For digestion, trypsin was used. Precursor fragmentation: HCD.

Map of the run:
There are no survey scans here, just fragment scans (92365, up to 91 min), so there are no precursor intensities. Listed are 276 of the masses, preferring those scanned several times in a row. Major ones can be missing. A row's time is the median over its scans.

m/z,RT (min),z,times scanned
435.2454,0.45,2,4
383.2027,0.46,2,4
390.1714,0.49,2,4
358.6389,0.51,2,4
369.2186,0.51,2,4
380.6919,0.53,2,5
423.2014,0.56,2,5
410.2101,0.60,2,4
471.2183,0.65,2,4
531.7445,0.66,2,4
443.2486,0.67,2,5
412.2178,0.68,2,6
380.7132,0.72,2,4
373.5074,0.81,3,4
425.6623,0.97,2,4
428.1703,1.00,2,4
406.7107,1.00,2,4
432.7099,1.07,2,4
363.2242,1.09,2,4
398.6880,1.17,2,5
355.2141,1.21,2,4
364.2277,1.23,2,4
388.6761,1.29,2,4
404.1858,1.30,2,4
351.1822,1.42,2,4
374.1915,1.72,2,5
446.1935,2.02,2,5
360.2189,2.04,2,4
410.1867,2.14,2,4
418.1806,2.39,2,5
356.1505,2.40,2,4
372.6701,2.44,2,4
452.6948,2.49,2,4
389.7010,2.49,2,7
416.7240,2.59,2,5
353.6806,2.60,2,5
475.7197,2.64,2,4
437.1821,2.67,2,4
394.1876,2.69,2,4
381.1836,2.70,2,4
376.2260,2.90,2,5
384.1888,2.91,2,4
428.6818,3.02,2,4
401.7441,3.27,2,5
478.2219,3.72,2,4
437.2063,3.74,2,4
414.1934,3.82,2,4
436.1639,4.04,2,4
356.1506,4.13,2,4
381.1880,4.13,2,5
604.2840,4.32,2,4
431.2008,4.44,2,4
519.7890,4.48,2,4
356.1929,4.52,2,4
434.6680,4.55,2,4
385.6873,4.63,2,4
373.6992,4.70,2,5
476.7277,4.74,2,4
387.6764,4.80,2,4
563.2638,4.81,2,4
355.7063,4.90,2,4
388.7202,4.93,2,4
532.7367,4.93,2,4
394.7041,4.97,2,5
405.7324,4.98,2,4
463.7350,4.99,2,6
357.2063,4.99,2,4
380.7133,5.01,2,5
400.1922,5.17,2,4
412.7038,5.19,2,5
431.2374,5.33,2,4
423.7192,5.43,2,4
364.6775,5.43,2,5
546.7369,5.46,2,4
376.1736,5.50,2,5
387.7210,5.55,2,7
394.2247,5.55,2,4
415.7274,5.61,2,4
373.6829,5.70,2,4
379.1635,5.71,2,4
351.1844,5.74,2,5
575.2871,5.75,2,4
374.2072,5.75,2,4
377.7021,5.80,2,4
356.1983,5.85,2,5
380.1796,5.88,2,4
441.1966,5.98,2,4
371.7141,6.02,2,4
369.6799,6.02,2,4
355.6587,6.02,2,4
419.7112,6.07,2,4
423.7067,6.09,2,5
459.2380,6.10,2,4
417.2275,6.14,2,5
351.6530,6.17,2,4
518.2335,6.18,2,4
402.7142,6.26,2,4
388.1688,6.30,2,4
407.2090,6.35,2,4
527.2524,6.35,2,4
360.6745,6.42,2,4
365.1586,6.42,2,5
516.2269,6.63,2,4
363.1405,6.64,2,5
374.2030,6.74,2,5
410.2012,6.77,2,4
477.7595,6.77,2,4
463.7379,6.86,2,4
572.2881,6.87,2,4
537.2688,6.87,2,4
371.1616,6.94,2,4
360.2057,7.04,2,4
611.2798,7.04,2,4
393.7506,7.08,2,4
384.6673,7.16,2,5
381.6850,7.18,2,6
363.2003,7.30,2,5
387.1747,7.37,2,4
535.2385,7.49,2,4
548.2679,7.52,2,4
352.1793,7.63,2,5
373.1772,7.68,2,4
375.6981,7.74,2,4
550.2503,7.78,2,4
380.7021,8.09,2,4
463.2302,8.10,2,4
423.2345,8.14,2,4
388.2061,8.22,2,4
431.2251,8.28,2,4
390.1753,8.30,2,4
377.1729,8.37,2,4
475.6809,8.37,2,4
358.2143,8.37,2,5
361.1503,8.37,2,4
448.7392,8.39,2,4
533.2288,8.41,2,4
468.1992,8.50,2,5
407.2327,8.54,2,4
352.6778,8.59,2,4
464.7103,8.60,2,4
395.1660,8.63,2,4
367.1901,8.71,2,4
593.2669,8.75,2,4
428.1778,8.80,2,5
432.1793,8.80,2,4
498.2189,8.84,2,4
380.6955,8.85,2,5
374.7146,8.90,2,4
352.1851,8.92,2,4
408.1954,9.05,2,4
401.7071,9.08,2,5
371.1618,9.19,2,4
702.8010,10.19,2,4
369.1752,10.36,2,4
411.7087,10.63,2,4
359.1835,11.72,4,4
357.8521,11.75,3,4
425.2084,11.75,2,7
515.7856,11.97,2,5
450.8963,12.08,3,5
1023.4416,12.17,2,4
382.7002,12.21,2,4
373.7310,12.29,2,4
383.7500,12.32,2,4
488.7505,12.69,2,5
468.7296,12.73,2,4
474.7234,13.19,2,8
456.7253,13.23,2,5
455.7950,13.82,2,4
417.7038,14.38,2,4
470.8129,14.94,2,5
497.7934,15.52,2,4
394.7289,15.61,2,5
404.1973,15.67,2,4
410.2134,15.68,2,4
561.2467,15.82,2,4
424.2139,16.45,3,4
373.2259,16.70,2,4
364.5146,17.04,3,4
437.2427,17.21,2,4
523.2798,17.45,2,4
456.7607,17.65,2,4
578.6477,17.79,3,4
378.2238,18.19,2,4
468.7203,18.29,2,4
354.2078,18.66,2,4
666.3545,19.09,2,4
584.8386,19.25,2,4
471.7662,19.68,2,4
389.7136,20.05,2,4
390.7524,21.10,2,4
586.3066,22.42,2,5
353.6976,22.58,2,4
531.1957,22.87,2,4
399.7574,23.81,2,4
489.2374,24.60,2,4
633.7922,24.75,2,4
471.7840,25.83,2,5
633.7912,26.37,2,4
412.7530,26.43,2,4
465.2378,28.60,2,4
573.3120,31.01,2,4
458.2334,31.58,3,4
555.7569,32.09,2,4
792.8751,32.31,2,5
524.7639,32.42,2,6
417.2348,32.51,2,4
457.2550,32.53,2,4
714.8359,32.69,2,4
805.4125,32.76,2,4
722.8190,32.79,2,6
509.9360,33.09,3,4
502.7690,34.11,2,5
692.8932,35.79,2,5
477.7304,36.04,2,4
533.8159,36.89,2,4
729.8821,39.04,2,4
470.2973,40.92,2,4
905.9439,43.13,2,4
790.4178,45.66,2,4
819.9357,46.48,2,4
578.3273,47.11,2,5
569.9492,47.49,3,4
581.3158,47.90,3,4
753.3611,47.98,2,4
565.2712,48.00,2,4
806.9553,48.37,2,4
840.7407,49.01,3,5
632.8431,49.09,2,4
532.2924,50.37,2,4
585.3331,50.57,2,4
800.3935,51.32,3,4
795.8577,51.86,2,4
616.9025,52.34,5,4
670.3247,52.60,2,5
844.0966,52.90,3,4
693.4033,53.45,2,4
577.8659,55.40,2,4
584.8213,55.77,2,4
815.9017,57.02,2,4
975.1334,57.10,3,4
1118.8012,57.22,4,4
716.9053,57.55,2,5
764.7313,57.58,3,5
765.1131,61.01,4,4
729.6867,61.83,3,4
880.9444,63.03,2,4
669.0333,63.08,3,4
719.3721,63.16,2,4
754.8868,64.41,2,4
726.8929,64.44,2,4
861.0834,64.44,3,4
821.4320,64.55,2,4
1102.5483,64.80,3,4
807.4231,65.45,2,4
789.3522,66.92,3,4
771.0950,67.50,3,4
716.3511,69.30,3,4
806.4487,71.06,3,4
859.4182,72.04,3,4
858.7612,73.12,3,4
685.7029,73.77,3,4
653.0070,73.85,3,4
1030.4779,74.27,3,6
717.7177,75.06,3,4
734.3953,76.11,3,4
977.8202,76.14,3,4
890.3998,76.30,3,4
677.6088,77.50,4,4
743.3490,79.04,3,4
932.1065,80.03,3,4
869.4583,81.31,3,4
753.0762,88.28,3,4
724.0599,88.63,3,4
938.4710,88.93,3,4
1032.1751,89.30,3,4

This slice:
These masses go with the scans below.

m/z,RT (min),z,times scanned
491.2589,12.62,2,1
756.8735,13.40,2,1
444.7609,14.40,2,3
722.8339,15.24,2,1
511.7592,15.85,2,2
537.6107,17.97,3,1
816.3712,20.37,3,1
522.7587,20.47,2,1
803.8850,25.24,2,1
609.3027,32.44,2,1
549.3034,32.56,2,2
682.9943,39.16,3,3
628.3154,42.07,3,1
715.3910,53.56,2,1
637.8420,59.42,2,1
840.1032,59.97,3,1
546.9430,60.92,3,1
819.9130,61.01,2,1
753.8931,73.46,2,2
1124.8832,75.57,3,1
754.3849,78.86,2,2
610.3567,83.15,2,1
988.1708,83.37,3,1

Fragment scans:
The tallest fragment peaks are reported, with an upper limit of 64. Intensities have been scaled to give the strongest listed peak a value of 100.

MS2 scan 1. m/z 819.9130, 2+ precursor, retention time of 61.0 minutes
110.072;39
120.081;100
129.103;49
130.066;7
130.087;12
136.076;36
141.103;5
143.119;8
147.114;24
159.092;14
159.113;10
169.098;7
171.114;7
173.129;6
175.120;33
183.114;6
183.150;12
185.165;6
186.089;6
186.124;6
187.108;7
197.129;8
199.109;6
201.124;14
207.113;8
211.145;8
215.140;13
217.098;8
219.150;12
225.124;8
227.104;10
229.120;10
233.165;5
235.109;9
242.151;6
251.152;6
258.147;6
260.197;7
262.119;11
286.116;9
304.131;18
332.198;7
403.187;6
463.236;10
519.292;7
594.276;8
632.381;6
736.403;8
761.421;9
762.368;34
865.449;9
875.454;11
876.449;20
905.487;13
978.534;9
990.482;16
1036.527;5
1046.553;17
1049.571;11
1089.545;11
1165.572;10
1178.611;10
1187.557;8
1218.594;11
ID: FNAQEALEYGLIDR, confident, 99%
Explained peaks: y1 at 175.120; y6 at 736.403; y7 at 865.449; y8 at 978.534; y9 at 1049.571; y10 at 1178.611; b2 at 262.119; b11-H2O at 1218.594; imm(F) at 120.081; imm(Y) at 136.076
Probably co-isolated: FSSVEVDLPAMMGQK (2+, m/z 819.90): y1 at 147.114; b2 at 235.109; y3 at 332.198; y4 at 463.236; y5 at 594.276; y7 at 762.368; y8 at 875.454; y9 at 990.482; y10 at 1089.545

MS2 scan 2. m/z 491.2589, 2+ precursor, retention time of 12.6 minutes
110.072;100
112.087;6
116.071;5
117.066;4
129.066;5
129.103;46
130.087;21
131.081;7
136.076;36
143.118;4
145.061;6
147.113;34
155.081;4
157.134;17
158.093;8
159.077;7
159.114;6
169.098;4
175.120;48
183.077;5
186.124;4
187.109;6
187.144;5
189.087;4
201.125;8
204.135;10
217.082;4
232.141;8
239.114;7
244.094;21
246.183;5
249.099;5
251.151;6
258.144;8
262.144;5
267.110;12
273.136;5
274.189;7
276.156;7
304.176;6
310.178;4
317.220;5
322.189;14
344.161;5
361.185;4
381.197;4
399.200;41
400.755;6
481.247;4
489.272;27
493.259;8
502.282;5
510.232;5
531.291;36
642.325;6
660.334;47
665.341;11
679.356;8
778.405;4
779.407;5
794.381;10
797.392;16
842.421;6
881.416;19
ID: ALHEGLADR, fairly confident, 90%
Explained peaks: y1 at 175.120; y3 at 361.185; y5 at 531.291; y6 at 660.334; y7 at 797.392; y7++ at 399.200; b3 at 322.189; y1-NH3 at 158.093; y3-NH3 at 344.161; y6-H2O at 642.325; b3-H2O at 304.176; a2 at 157.134; internal-HE-CO at 239.114; internal-HE-H2O at 249.099; internal-LH at 251.151; internal-HE at 267.110; imm(H) at 110.072; imm(R-NH3) at 112.087

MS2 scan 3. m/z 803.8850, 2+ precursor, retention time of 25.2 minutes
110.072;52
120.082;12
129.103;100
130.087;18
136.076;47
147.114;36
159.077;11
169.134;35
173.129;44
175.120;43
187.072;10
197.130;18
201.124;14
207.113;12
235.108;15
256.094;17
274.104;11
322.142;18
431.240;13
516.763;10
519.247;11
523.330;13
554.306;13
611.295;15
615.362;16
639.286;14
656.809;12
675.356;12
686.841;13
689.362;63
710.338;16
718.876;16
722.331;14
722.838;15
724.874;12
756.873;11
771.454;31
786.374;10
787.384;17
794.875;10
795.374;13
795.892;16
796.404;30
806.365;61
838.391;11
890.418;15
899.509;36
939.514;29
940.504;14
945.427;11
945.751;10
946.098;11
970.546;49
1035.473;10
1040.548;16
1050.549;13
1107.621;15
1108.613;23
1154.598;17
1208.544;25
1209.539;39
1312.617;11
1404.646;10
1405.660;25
ID: YASMNTHLGIEQSR, confident, 99%
Explained peaks: y1 at 175.120; y4 at 519.247; y6 at 689.362; y8 at 939.514; y9 at 1040.548; y10 at 1154.598; y12++ at 686.841; b2 at 235.108; b3 at 322.142; a2 at 207.113; parent-H2O++ at 794.875; parent-NH3++ at 795.374; imm(H) at 110.072; imm(Y) at 136.076

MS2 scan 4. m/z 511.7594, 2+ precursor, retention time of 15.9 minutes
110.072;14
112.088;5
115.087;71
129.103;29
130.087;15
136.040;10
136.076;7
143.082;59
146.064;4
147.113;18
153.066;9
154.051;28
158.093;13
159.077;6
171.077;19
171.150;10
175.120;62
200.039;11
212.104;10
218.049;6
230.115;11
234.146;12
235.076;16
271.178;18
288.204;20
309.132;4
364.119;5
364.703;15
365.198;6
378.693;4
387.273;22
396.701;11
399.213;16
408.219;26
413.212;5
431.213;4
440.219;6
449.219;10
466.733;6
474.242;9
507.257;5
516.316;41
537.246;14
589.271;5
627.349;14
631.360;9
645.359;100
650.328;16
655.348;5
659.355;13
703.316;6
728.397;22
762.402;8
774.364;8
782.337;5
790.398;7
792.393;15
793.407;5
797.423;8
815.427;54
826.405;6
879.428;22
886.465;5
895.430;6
ID: unassigned
Several fragments fit a peptide of similar m/z: AASM[+15.9949]EEVLR (2+, m/z 511.25): b2 at 143.082; y1 at 175.120; b3 at 230.115; y2 at 288.204; y3 at 387.273; y4 at 516.316; y5 at 645.359; y6 at 792.393; y7 at 879.428

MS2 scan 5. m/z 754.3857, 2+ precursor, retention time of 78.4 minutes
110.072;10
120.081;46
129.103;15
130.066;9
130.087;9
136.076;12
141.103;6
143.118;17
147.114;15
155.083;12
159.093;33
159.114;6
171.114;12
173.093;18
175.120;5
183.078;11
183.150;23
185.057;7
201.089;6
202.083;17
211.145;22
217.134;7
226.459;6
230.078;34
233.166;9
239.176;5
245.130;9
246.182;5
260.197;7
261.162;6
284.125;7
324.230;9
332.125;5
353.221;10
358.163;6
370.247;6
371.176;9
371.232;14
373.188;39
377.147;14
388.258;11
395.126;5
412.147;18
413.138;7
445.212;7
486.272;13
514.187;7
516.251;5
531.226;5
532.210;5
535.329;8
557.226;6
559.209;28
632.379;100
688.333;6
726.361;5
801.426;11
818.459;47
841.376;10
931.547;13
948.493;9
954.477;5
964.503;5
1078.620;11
ID: EAN[+0.9840]NFLWPFQLK, tentative, 60%; EANN[+0.9840]FLWPFQLK, tentative, 40%
Explained peaks (top candidate): y1 at 147.114; y2 at 260.197; y3 at 388.258; y4 at 535.329; y5 at 632.379; y6 at 818.459; y7 at 931.547; y8 at 1078.620; b2 at 201.089; y1-H2O at 129.103; y1-NH3 at 130.087; y3-H2O at 370.247; y3-NH3 at 371.232; y6-NH3 at 801.426; b2-H2O at 183.078; b4-H2O at 412.147; b4-NH3 at 413.138; a2 at 173.093; internal-N[+0.9840]N-CO at 202.083; internal-PF-CO at 217.134; internal-N[+0.9840]N at 230.078; internal-FL-CO at 233.166; internal-PF at 245.130; internal-FL at 261.162; internal-PFQ at 373.188; internal-N[+0.9840]NF at 377.147; internal-PFQL at 486.272; imm(F) at 120.081; imm(W) at 159.093

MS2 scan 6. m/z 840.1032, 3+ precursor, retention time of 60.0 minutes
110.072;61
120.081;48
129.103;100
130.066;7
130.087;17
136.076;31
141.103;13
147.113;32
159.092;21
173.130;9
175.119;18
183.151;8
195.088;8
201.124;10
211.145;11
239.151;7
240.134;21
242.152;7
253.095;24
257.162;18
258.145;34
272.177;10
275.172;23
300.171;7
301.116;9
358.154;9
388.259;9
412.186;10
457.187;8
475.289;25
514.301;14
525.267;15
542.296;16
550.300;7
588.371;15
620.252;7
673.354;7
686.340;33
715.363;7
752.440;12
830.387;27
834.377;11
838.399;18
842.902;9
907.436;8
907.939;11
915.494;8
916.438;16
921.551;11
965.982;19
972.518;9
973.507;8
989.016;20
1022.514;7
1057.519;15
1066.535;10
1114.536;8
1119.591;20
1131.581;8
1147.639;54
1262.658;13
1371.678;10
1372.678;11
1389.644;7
ID: KEGNLPLYGFHDPESFVLSIQK, confident, 99%
Explained peaks: y1 at 147.113; y2 at 275.172; y3 at 388.259; y4 at 475.289; y5 at 588.371; y8 at 921.551; y10 at 1147.639; y11 at 1262.658; y17++ at 989.016; b2 at 258.145; b5 at 542.296; b7 at 752.440; b8 at 915.494; b9 at 972.518; b10 at 1119.591; b12 at 1371.678; b12++ at 686.340; b15++ at 842.902; b16++ at 916.438; b17++ at 965.982; b18++ at 1022.514; y1-H2O at 129.103; y1-NH3 at 130.087; y2-H2O at 257.162; b2-H2O at 240.134; b4-NH3 at 412.186; b5-NH3 at 525.267; b15-NH3++ at 834.377; b16-H2O++ at 907.436; b16-NH3++ at 907.939; b19-NH3++ at 1057.519; a5 at 514.301; internal-LS-CO at 173.130; internal-LP-CO at 183.151; internal-LS at 201.124; internal-LP at 211.145; internal-IQ at 242.152; internal-HD at 253.095; internal-EGN at 301.116; internal-GFHD at 457.187; internal-PESFVL at 673.354; internal-PLYGFH at 715.363; imm(H) at 110.072; imm(F) at 120.081; imm(Y) at 136.076; b12 M+1 at 1372.678

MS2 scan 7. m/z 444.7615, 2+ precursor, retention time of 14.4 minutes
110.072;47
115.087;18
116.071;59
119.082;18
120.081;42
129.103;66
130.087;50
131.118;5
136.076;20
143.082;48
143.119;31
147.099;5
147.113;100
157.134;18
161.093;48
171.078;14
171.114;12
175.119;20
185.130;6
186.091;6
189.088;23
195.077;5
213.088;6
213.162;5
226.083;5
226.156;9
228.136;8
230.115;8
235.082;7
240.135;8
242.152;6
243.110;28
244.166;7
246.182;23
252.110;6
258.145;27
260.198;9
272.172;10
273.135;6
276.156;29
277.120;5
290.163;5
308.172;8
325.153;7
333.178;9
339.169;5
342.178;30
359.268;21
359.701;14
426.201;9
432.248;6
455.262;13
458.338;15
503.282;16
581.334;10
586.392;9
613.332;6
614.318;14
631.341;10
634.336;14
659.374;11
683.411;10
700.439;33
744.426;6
ID: STNQVLVK, confident, 99%
Explained peaks: y1 at 147.113; y2 at 246.182; y3 at 359.268; y4 at 458.338; y5 at 586.392; y6 at 700.439; b2 at 189.088; y1-H2O at 129.103; y1-NH3 at 130.087; y6-NH3 at 683.411; b2-H2O at 171.078; a2 at 161.093; internal-NQV at 342.178; internal-NQVL at 455.262

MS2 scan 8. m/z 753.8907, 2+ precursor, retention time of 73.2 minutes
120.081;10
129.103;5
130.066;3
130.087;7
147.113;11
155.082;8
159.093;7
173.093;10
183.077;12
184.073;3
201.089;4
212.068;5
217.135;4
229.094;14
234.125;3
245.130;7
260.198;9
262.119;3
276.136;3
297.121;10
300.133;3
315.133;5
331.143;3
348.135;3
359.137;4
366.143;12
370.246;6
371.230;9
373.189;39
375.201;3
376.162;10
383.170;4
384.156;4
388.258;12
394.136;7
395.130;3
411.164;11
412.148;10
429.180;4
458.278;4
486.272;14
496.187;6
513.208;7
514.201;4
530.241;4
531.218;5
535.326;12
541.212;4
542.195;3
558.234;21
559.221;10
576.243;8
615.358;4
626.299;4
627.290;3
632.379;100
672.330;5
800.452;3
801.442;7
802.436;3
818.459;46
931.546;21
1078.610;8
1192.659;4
ID: EANNFLWPFQLK, confident, 99%
Explained peaks: y1 at 147.113; y2 at 260.198; y3 at 388.258; y4 at 535.326; y5 at 632.379; y6 at 818.459; y7 at 931.546; y8 at 1078.610; y9 at 1192.659; b2 at 201.089; b3 at 315.133; b5 at 576.243; y1-H2O at 129.103; y1-NH3 at 130.087; y3-H2O at 370.246; y3-NH3 at 371.230; y5-NH3 at 615.358; b2-H2O at 183.077; b3-H2O at 297.121; b4-H2O at 411.164; b4-NH3 at 412.148; b5-H2O at 558.234; b5-NH3 at 559.221; a2 at 173.093; internal-PF-CO at 217.135; internal-NN at 229.094; internal-NF-CO at 234.125; internal-PF at 245.130; internal-NF at 262.119; internal-FQ at 276.136; internal-ANN at 300.133; internal-PFQ at 373.189; internal-NFL at 375.201; internal-NNF at 376.162; internal-PFQL at 486.272; imm(F) at 120.081; imm(W) at 159.093

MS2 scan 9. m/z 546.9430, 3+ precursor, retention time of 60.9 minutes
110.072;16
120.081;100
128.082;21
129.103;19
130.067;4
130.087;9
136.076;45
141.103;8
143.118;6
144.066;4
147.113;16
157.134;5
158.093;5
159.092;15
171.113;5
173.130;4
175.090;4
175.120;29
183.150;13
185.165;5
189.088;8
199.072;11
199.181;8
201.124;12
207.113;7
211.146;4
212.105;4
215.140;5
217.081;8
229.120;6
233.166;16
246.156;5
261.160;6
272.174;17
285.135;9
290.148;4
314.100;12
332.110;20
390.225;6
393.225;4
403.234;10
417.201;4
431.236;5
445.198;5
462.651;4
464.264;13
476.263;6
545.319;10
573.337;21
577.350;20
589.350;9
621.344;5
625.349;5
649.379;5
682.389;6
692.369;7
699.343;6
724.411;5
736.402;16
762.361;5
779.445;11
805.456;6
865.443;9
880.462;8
The same neutral mass as scan 1, at another charge and at about the same time. Shared peaks include that scan's y1, y6 and y7.
ID: FNAQEALEYGLIDR, fairly confident, 90%
Explained peaks: y1 at 175.120; y2 at 290.148; y3 at 403.234; y5 at 573.337; y6 at 736.402; y7 at 865.443; y1-NH3 at 158.093; imm(F) at 120.081; imm(Y) at 136.076

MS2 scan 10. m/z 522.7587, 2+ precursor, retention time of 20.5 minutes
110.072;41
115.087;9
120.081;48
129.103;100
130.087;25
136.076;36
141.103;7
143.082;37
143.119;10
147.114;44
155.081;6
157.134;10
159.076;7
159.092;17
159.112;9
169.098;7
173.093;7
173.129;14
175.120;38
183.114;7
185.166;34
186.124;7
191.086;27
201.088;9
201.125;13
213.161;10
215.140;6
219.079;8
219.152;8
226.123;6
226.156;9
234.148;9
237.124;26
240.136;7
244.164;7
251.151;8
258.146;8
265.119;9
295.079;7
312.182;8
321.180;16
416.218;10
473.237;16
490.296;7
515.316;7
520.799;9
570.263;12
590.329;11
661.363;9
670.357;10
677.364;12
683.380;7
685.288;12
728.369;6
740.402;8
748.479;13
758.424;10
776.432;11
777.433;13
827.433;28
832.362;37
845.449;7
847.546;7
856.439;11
ID: LVFDEEHR, leaning, 75%; other, doubtful, 25%
Explained peaks: y1 at 175.120; y2 at 312.182; y4 at 570.263; y5 at 685.288; y6 at 832.362; b2 at 213.161; a2 at 185.166; imm(H) at 110.072; imm(F) at 120.081
Probably co-isolated: LSSPATLNSR (2+, m/z 523.29): b2 at 201.125; y5 at 590.329; y6 at 661.363; y7 at 758.424; y8 at 845.449

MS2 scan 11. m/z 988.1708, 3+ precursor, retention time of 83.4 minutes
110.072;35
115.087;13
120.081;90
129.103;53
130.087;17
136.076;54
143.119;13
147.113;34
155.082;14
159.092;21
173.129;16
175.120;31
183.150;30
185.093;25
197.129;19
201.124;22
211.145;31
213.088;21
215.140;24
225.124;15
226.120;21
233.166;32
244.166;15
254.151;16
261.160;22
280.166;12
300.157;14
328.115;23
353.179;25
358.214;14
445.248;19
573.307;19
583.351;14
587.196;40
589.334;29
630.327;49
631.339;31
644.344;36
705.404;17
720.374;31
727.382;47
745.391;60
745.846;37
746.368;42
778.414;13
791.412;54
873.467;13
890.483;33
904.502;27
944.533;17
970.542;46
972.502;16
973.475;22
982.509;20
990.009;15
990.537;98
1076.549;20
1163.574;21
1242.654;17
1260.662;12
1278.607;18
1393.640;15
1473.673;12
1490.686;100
ID: not identified

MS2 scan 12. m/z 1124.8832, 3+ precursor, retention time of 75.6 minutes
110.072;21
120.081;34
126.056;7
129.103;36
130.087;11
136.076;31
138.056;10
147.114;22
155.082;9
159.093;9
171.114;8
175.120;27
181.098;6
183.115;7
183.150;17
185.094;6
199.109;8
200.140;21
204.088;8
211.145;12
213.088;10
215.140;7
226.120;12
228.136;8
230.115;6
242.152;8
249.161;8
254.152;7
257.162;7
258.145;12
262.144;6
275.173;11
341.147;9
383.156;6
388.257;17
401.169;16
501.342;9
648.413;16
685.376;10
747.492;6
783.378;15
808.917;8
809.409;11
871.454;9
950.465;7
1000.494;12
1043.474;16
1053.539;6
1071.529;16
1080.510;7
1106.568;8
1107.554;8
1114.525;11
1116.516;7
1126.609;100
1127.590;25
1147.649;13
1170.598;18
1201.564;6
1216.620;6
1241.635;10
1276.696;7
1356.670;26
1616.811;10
ID: YLSALHWEAVADPTSDPDQEGDDIVFIIQK, confident, 99%
Explained peaks: y1 at 147.114; y2 at 275.173; y3 at 388.257; y4 at 501.342; y5 at 648.413; y6 at 747.492; y10 at 1147.649; y11 at 1276.696; y14 at 1616.811; y14++ at 808.917; b6 at 685.376; b7 at 871.454; b8 at 1000.494; b9 at 1071.529; b10 at 1170.598; b11 at 1241.635; b12 at 1356.670; y1-H2O at 129.103; y1-NH3 at 130.087; y2-H2O at 257.162; y2-NH3 at 258.145; a2 at 249.161; internal-AVA at 242.152; internal-PDQ at 341.147; internal-DPTS at 401.169; imm(H) at 110.072; imm(F) at 120.081; imm(Y) at 136.076; imm(W) at 159.093

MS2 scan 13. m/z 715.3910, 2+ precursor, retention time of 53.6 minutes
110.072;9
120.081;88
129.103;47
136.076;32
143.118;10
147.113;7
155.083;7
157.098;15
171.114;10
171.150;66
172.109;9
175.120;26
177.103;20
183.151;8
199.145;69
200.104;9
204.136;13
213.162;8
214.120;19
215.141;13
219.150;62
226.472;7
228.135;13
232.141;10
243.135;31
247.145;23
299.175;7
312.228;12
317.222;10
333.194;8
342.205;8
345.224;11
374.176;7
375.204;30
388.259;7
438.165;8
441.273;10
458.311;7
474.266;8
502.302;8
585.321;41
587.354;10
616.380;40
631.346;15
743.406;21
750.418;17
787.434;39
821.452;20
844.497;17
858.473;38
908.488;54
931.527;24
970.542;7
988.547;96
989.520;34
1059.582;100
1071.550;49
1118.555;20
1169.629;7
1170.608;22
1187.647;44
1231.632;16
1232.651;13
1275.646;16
ID: VVLEMAGVENALGK, confident, 99%
Explained peaks: y1 at 147.113; y2 at 204.136; y3 at 317.222; y4 at 388.259; y5 at 502.302; y6 at 631.346; y8 at 787.434; y9 at 858.473; y10 at 989.520; y11 at 1118.555; y12 at 1231.632; b2 at 199.145; b3 at 312.228; b4 at 441.273; y1-H2O at 129.103; a2 at 171.150; internal-AGV at 228.135; internal-NAL at 299.175; internal-VLE at 342.205; internal-LEM at 374.176

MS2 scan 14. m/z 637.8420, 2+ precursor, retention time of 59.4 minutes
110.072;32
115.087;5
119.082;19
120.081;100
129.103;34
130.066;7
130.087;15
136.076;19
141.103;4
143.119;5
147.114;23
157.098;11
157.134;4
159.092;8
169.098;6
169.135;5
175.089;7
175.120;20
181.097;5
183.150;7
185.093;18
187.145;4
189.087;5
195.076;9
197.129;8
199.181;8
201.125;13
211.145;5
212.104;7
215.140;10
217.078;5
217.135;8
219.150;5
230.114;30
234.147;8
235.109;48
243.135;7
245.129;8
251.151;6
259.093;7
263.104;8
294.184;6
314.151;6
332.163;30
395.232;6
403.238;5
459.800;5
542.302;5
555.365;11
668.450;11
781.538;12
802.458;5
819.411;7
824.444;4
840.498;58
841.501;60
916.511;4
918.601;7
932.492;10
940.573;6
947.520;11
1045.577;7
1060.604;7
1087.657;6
ID: TQILNYFTFK, confident, 99%
Explained peaks: y1 at 147.114; y2 at 294.184; y3 at 395.232; y4 at 542.302; y6 at 819.411; y7 at 932.492; y8 at 1045.577; b2 at 230.114; y1-H2O at 129.103; y1-NH3 at 130.087; b2-H2O at 212.104; imm(F) at 120.081; imm(Y) at 136.076

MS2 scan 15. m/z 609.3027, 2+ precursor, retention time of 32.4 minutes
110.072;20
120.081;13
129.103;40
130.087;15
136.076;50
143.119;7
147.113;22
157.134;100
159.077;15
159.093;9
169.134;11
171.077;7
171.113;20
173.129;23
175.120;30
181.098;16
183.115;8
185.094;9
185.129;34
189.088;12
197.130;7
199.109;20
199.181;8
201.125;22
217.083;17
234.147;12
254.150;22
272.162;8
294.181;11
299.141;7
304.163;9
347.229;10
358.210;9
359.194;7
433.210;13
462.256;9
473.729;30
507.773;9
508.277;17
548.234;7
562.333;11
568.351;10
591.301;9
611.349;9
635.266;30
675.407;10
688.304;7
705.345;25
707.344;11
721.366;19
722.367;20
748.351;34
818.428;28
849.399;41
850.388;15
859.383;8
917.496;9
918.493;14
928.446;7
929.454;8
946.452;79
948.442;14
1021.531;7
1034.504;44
ID: ASLPTLSDEER, confident, 99%
Explained peaks: y1 at 175.120; y2 at 304.163; y3 at 433.210; y4 at 548.234; y5 at 635.266; y6 at 748.351; y7 at 849.399; y8 at 946.452; y8++ at 473.729; b2 at 159.077; b3 at 272.162; y8-H2O at 928.446; b3-H2O at 254.150; y8-H2O M+1 at 929.454

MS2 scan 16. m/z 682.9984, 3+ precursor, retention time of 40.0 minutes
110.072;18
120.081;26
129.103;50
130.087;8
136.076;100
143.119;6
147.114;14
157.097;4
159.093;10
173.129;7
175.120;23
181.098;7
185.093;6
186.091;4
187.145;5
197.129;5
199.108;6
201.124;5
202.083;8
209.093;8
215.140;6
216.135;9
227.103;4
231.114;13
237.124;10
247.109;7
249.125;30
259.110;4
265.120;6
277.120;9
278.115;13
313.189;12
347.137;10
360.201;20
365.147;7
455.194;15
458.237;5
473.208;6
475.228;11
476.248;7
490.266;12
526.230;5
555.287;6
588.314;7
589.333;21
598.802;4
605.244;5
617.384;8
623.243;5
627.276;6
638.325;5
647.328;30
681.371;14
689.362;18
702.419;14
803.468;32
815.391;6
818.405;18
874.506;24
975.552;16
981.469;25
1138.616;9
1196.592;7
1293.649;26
ID: EFYNSIPSKYETIDQGR, confident, 99%
Explained peaks: y1 at 175.120; y3 at 360.201; y4 at 475.228; y5 at 588.314; y6 at 689.362; y7 at 818.405; y8 at 981.469; y9++ at 555.287; y10 at 1196.592; y10++ at 598.802; y11 at 1293.649; y11++ at 647.328; b2 at 277.120; y11-H2O++ at 638.325; b2-H2O at 259.110; b5-H2O at 623.243; a2 at 249.125; internal-PS-CO at 157.097; internal-SI-CO at 173.129; internal-PS at 185.093; internal-TI-CO at 187.145; internal-TI-H2O at 197.129; internal-SI at 201.124; internal-NS at 202.083; internal-TI at 215.140; internal-SK at 216.135; internal-YN at 278.115; internal-PSK at 313.189; internal-YNS-H2O at 347.137; internal-YNS at 365.147; imm(F) at 120.081; imm(Y) at 136.076

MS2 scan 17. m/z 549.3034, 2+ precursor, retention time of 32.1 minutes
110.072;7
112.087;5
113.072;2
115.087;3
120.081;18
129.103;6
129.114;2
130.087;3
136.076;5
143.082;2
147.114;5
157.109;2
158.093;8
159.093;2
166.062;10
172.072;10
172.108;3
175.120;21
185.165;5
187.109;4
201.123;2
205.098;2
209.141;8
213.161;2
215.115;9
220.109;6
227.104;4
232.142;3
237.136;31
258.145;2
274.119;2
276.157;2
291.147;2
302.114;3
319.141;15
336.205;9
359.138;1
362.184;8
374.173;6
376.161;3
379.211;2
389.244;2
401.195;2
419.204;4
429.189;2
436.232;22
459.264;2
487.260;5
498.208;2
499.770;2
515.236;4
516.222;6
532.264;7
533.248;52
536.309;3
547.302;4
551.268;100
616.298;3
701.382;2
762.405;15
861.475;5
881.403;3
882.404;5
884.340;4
ID: VHVPEFLEK, confident, 99%
Explained peaks: y1 at 147.114; y2 at 276.157; y3 at 389.244; y4 at 536.309; y6 at 762.405; y7 at 861.475; y8++ at 499.770; b2 at 237.136; b3 at 336.205; y1-H2O at 129.103; y1-NH3 at 130.087; y2-H2O at 258.145; a2 at 209.141; internal-PEF at 374.173; internal-PEFL at 487.260; internal-PEFLE at 616.298; imm(H) at 110.072; imm(F) at 120.081

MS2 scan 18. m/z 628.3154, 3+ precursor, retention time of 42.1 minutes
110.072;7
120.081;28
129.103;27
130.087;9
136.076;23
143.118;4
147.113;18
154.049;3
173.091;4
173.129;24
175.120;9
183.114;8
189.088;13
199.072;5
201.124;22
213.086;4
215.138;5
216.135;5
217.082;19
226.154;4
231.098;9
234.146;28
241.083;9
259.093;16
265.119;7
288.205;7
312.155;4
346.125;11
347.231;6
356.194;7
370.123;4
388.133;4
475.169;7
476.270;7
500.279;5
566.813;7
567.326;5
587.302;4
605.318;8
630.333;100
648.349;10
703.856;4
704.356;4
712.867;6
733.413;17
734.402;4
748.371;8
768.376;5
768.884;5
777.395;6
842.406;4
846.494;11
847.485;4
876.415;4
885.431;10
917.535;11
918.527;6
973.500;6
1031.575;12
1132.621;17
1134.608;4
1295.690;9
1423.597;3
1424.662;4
ID: ISEEEYTNAIKEEISK, confident, 99%
Explained peaks: y1 at 147.113; y2 at 234.146; y3 at 347.231; y4 at 476.270; y5 at 605.318; y6 at 733.413; y7 at 846.494; y8 at 917.535; y9 at 1031.575; y10 at 1132.621; y10++ at 566.813; y11 at 1295.690; y11++ at 648.349; y12++ at 712.867; y13++ at 777.395; y15++ at 885.431; b2 at 201.124; y1-H2O at 129.103; y1-NH3 at 130.087; y2-H2O at 216.135; y5-H2O at 587.302; y12-NH3++ at 704.356; y13-NH3++ at 768.884; b2-H2O at 183.114; b3-H2O at 312.155; a2 at 173.129; internal-SE-CO at 189.088; internal-SE-H2O at 199.072; internal-SE at 217.082; internal-EE-CO at 231.098; internal-EE-H2O at 241.083; internal-EE at 259.093; internal-YT at 265.119; internal-SEE at 346.125; internal-SEEE at 475.169; imm(Y) at 136.076

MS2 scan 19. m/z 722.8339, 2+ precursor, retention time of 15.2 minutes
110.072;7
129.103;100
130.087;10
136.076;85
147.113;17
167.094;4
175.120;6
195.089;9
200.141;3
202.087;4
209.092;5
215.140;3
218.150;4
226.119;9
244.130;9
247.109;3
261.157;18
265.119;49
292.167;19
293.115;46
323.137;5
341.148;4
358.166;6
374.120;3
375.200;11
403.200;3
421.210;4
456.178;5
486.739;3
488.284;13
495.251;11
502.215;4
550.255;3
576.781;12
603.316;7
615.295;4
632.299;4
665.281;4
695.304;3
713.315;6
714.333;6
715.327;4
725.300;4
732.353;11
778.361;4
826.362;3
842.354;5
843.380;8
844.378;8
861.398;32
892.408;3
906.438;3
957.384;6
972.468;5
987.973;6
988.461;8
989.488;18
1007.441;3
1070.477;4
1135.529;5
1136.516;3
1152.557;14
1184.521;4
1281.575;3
ID: YEYKEEDLNNK, confident, 99%
Explained peaks: y1 at 147.113; y2 at 261.157; y3 at 375.200; y4 at 488.284; y5 at 603.316; y6 at 732.353; y7 at 861.398; y8 at 989.488; y8++ at 495.251; y9 at 1152.557; y9++ at 576.781; b2 at 293.115; b3 at 456.178; b5 at 713.315; b6 at 842.354; b7 at 957.384; b8 at 1070.477; b9 at 1184.521; y1-H2O at 129.103; y1-NH3 at 130.087; y2-NH3 at 244.130; y6-NH3 at 715.327; y7-H2O at 843.380; y7-NH3 at 844.378; y8-NH3 at 972.468; y8-NH3++ at 486.739; y9-NH3 at 1135.529; y10-H2O++ at 632.299; b5-H2O at 695.304; a2 at 265.119; internal-YK at 292.167; internal-EED at 374.120; internal-EYK-H2O at 403.200; internal-EYK at 421.210; internal-KEED at 502.215; internal-EYKE at 550.255; imm(Y) at 136.076

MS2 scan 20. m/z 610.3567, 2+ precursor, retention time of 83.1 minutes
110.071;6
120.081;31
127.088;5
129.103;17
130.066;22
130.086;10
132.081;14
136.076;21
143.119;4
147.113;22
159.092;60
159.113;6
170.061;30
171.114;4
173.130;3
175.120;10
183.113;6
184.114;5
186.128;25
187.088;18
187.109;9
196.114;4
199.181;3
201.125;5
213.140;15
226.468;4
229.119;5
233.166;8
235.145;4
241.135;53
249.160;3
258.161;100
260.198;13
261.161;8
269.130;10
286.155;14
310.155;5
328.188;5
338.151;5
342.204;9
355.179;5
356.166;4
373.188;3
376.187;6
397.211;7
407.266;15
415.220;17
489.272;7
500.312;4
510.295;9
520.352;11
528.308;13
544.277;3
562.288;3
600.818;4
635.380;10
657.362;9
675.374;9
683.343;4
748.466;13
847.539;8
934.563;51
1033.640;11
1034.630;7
ID: WVSVLDLFIK, tentative, 50%; WVSVIDLFIK, tentative, 50%
Explained peaks (top candidate): y1 at 147.113; y2 at 260.198; y3 at 407.266; y4 at 520.352; y5 at 635.380; y6 at 748.466; y7 at 847.539; y8 at 934.563; y9 at 1033.640; b2 at 286.155; b3 at 373.188; y1-H2O at 129.103; y1-NH3 at 130.086; b3-H2O at 355.179; a2 at 258.161; internal-VS-CO at 159.113; internal-VS at 187.109; internal-LD-CO at 201.125; internal-LD at 229.119; internal-LF-CO at 233.166; internal-LF at 261.161; internal-VLD at 328.188; internal-LDL at 342.204; internal-DLF at 376.187; internal-SVLD at 415.220; internal-LDLF at 489.272; imm(F) at 120.081; imm(W) at 159.092

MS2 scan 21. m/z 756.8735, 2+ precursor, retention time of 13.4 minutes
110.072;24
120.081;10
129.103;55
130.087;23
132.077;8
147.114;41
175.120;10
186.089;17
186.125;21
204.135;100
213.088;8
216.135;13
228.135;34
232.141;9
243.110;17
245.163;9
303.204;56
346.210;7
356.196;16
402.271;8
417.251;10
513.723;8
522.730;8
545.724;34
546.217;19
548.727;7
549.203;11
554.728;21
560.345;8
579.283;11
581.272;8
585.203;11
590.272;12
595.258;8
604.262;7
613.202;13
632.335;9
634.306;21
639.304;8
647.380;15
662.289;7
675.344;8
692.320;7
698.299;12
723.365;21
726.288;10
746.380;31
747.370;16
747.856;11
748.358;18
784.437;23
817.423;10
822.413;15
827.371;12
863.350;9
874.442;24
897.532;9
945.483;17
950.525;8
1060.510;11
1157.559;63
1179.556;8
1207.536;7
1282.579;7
ID: INQPDAGAGGSQAAQK, confident, 99%
Explained peaks: y1 at 147.114; y3 at 346.210; y4 at 417.251; y6 at 632.335; y8 at 746.380; y9 at 817.423; y10 at 874.442; y11 at 945.483; y12 at 1060.510; y13 at 1157.559; y13++ at 579.283; b2 at 228.135; b3 at 356.196; b6 at 639.304; y1-H2O at 129.103; y1-NH3 at 130.087; y14-H2O++ at 634.306; parent-NH3++ at 748.358; internal-GAG at 186.089; internal-GAGG at 243.110

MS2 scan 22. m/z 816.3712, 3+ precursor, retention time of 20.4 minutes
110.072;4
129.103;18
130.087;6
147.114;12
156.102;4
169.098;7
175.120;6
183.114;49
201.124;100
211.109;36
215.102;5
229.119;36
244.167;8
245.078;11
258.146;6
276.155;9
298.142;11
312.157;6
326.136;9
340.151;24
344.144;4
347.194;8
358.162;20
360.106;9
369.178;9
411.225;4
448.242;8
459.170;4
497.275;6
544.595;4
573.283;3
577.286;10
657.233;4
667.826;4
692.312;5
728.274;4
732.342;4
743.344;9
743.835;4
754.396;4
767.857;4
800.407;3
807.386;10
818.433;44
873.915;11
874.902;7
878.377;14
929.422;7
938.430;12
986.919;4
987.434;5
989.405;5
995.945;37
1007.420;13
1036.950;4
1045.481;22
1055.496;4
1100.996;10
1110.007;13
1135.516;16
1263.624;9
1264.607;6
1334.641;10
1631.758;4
ID: EVEVDEDPAEAKKEGEDETAEK, confident, 99%
Explained peaks: y1 at 147.114; y2 at 276.155; y3 at 347.194; y4 at 448.242; y5 at 577.286; y6 at 692.312; y8 at 878.377; y9 at 1007.420; y10 at 1135.516; y11 at 1263.624; y12 at 1334.641; y12++ at 667.826; y13++ at 732.342; y16++ at 873.915; y17++ at 938.430; y18++ at 995.945; y19++ at 1045.481; y20++ at 1110.007; b2 at 229.119; b3 at 358.162; y1-H2O at 129.103; y1-NH3 at 130.087; y2-H2O at 258.146; y9-H2O at 989.405; y15-H2O++ at 807.386; y17-H2O++ at 929.422; y18-NH3++ at 987.434; y20-H2O++ at 1100.996; b2-H2O at 211.109; b3-H2O at 340.151; a2 at 201.124; internal-PA at 169.098; internal-VD at 215.102; internal-DE at 245.078; internal-PAE at 298.142; internal-EVD-H2O at 326.136; internal-EVD at 344.144; internal-DED at 360.106; internal-PAEA at 369.178; internal-PAEAK at 497.275

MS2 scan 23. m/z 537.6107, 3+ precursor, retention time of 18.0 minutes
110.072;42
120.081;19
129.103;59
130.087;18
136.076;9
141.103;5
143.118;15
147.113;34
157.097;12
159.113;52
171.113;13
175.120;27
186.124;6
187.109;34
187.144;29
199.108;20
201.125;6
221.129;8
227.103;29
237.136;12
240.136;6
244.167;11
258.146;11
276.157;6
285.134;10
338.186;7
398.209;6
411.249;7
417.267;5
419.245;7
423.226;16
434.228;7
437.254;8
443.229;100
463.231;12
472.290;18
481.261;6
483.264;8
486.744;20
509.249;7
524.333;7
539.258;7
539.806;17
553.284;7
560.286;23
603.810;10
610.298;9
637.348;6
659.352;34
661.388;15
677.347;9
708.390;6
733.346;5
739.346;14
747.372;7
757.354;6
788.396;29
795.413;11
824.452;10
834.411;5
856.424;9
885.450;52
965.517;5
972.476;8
ID: VGTFTSGHYHLHVR, confident, 99%
Explained peaks: y1 at 175.120; y3 at 411.249; y4 at 524.333; y5 at 661.388; y6 at 824.452; y7++ at 481.261; y9++ at 553.284; y10++ at 603.810; y11++ at 677.347; b2 at 157.097; b3 at 258.146; y13-H2O++ at 747.372; b3-H2O at 240.136; a2 at 129.103; imm(H) at 110.072; imm(F) at 120.081; imm(Y) at 136.076
Probably co-isolated: VSPEVHFEK (2+, m/z 536.28): y1 at 147.113; b2 at 187.109; y2 at 276.157; y3 at 423.226; y4 at 560.286; y5 at 659.352; y6 at 788.396; y7 at 885.450; y8 at 972.476

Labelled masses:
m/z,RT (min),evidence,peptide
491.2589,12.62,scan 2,ALHEGLADR
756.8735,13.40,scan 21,INQPDAGAGGSQAAQK
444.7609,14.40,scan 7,STNQVLVK
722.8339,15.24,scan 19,YEYKEEDLNNK
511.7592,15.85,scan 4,unlabelled
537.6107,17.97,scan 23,VGTFTSGHYHLHVR
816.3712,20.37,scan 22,EVEVDEDPAEAKKEGEDETAEK
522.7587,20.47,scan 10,LVFDEEHR (uncertain)
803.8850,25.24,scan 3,YASMNTHLGIEQSR
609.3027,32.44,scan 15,ASLPTLSDEER
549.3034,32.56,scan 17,VHVPEFLEK
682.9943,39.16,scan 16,EFYNSIPSKYETIDQGR
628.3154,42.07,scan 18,ISEEEYTNAIKEEISK
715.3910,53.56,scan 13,VVLEMAGVENALGK
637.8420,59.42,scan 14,TQILNYFTFK
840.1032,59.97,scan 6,KEGNLPLYGFHDPESFVLSIQK
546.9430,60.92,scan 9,FNAQEALEYGLIDR
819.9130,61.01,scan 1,FNAQEALEYGLIDR
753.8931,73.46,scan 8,EANNFLWPFQLK
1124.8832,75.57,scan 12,YLSALHWEAVADPTSDPDQEGDDIVFIIQK
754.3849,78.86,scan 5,EAN[+0.9840]NFLWPFQLK (site uncertain)
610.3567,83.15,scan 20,WVSVLDLFIK (I or L uncertain)
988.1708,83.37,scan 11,unlabelled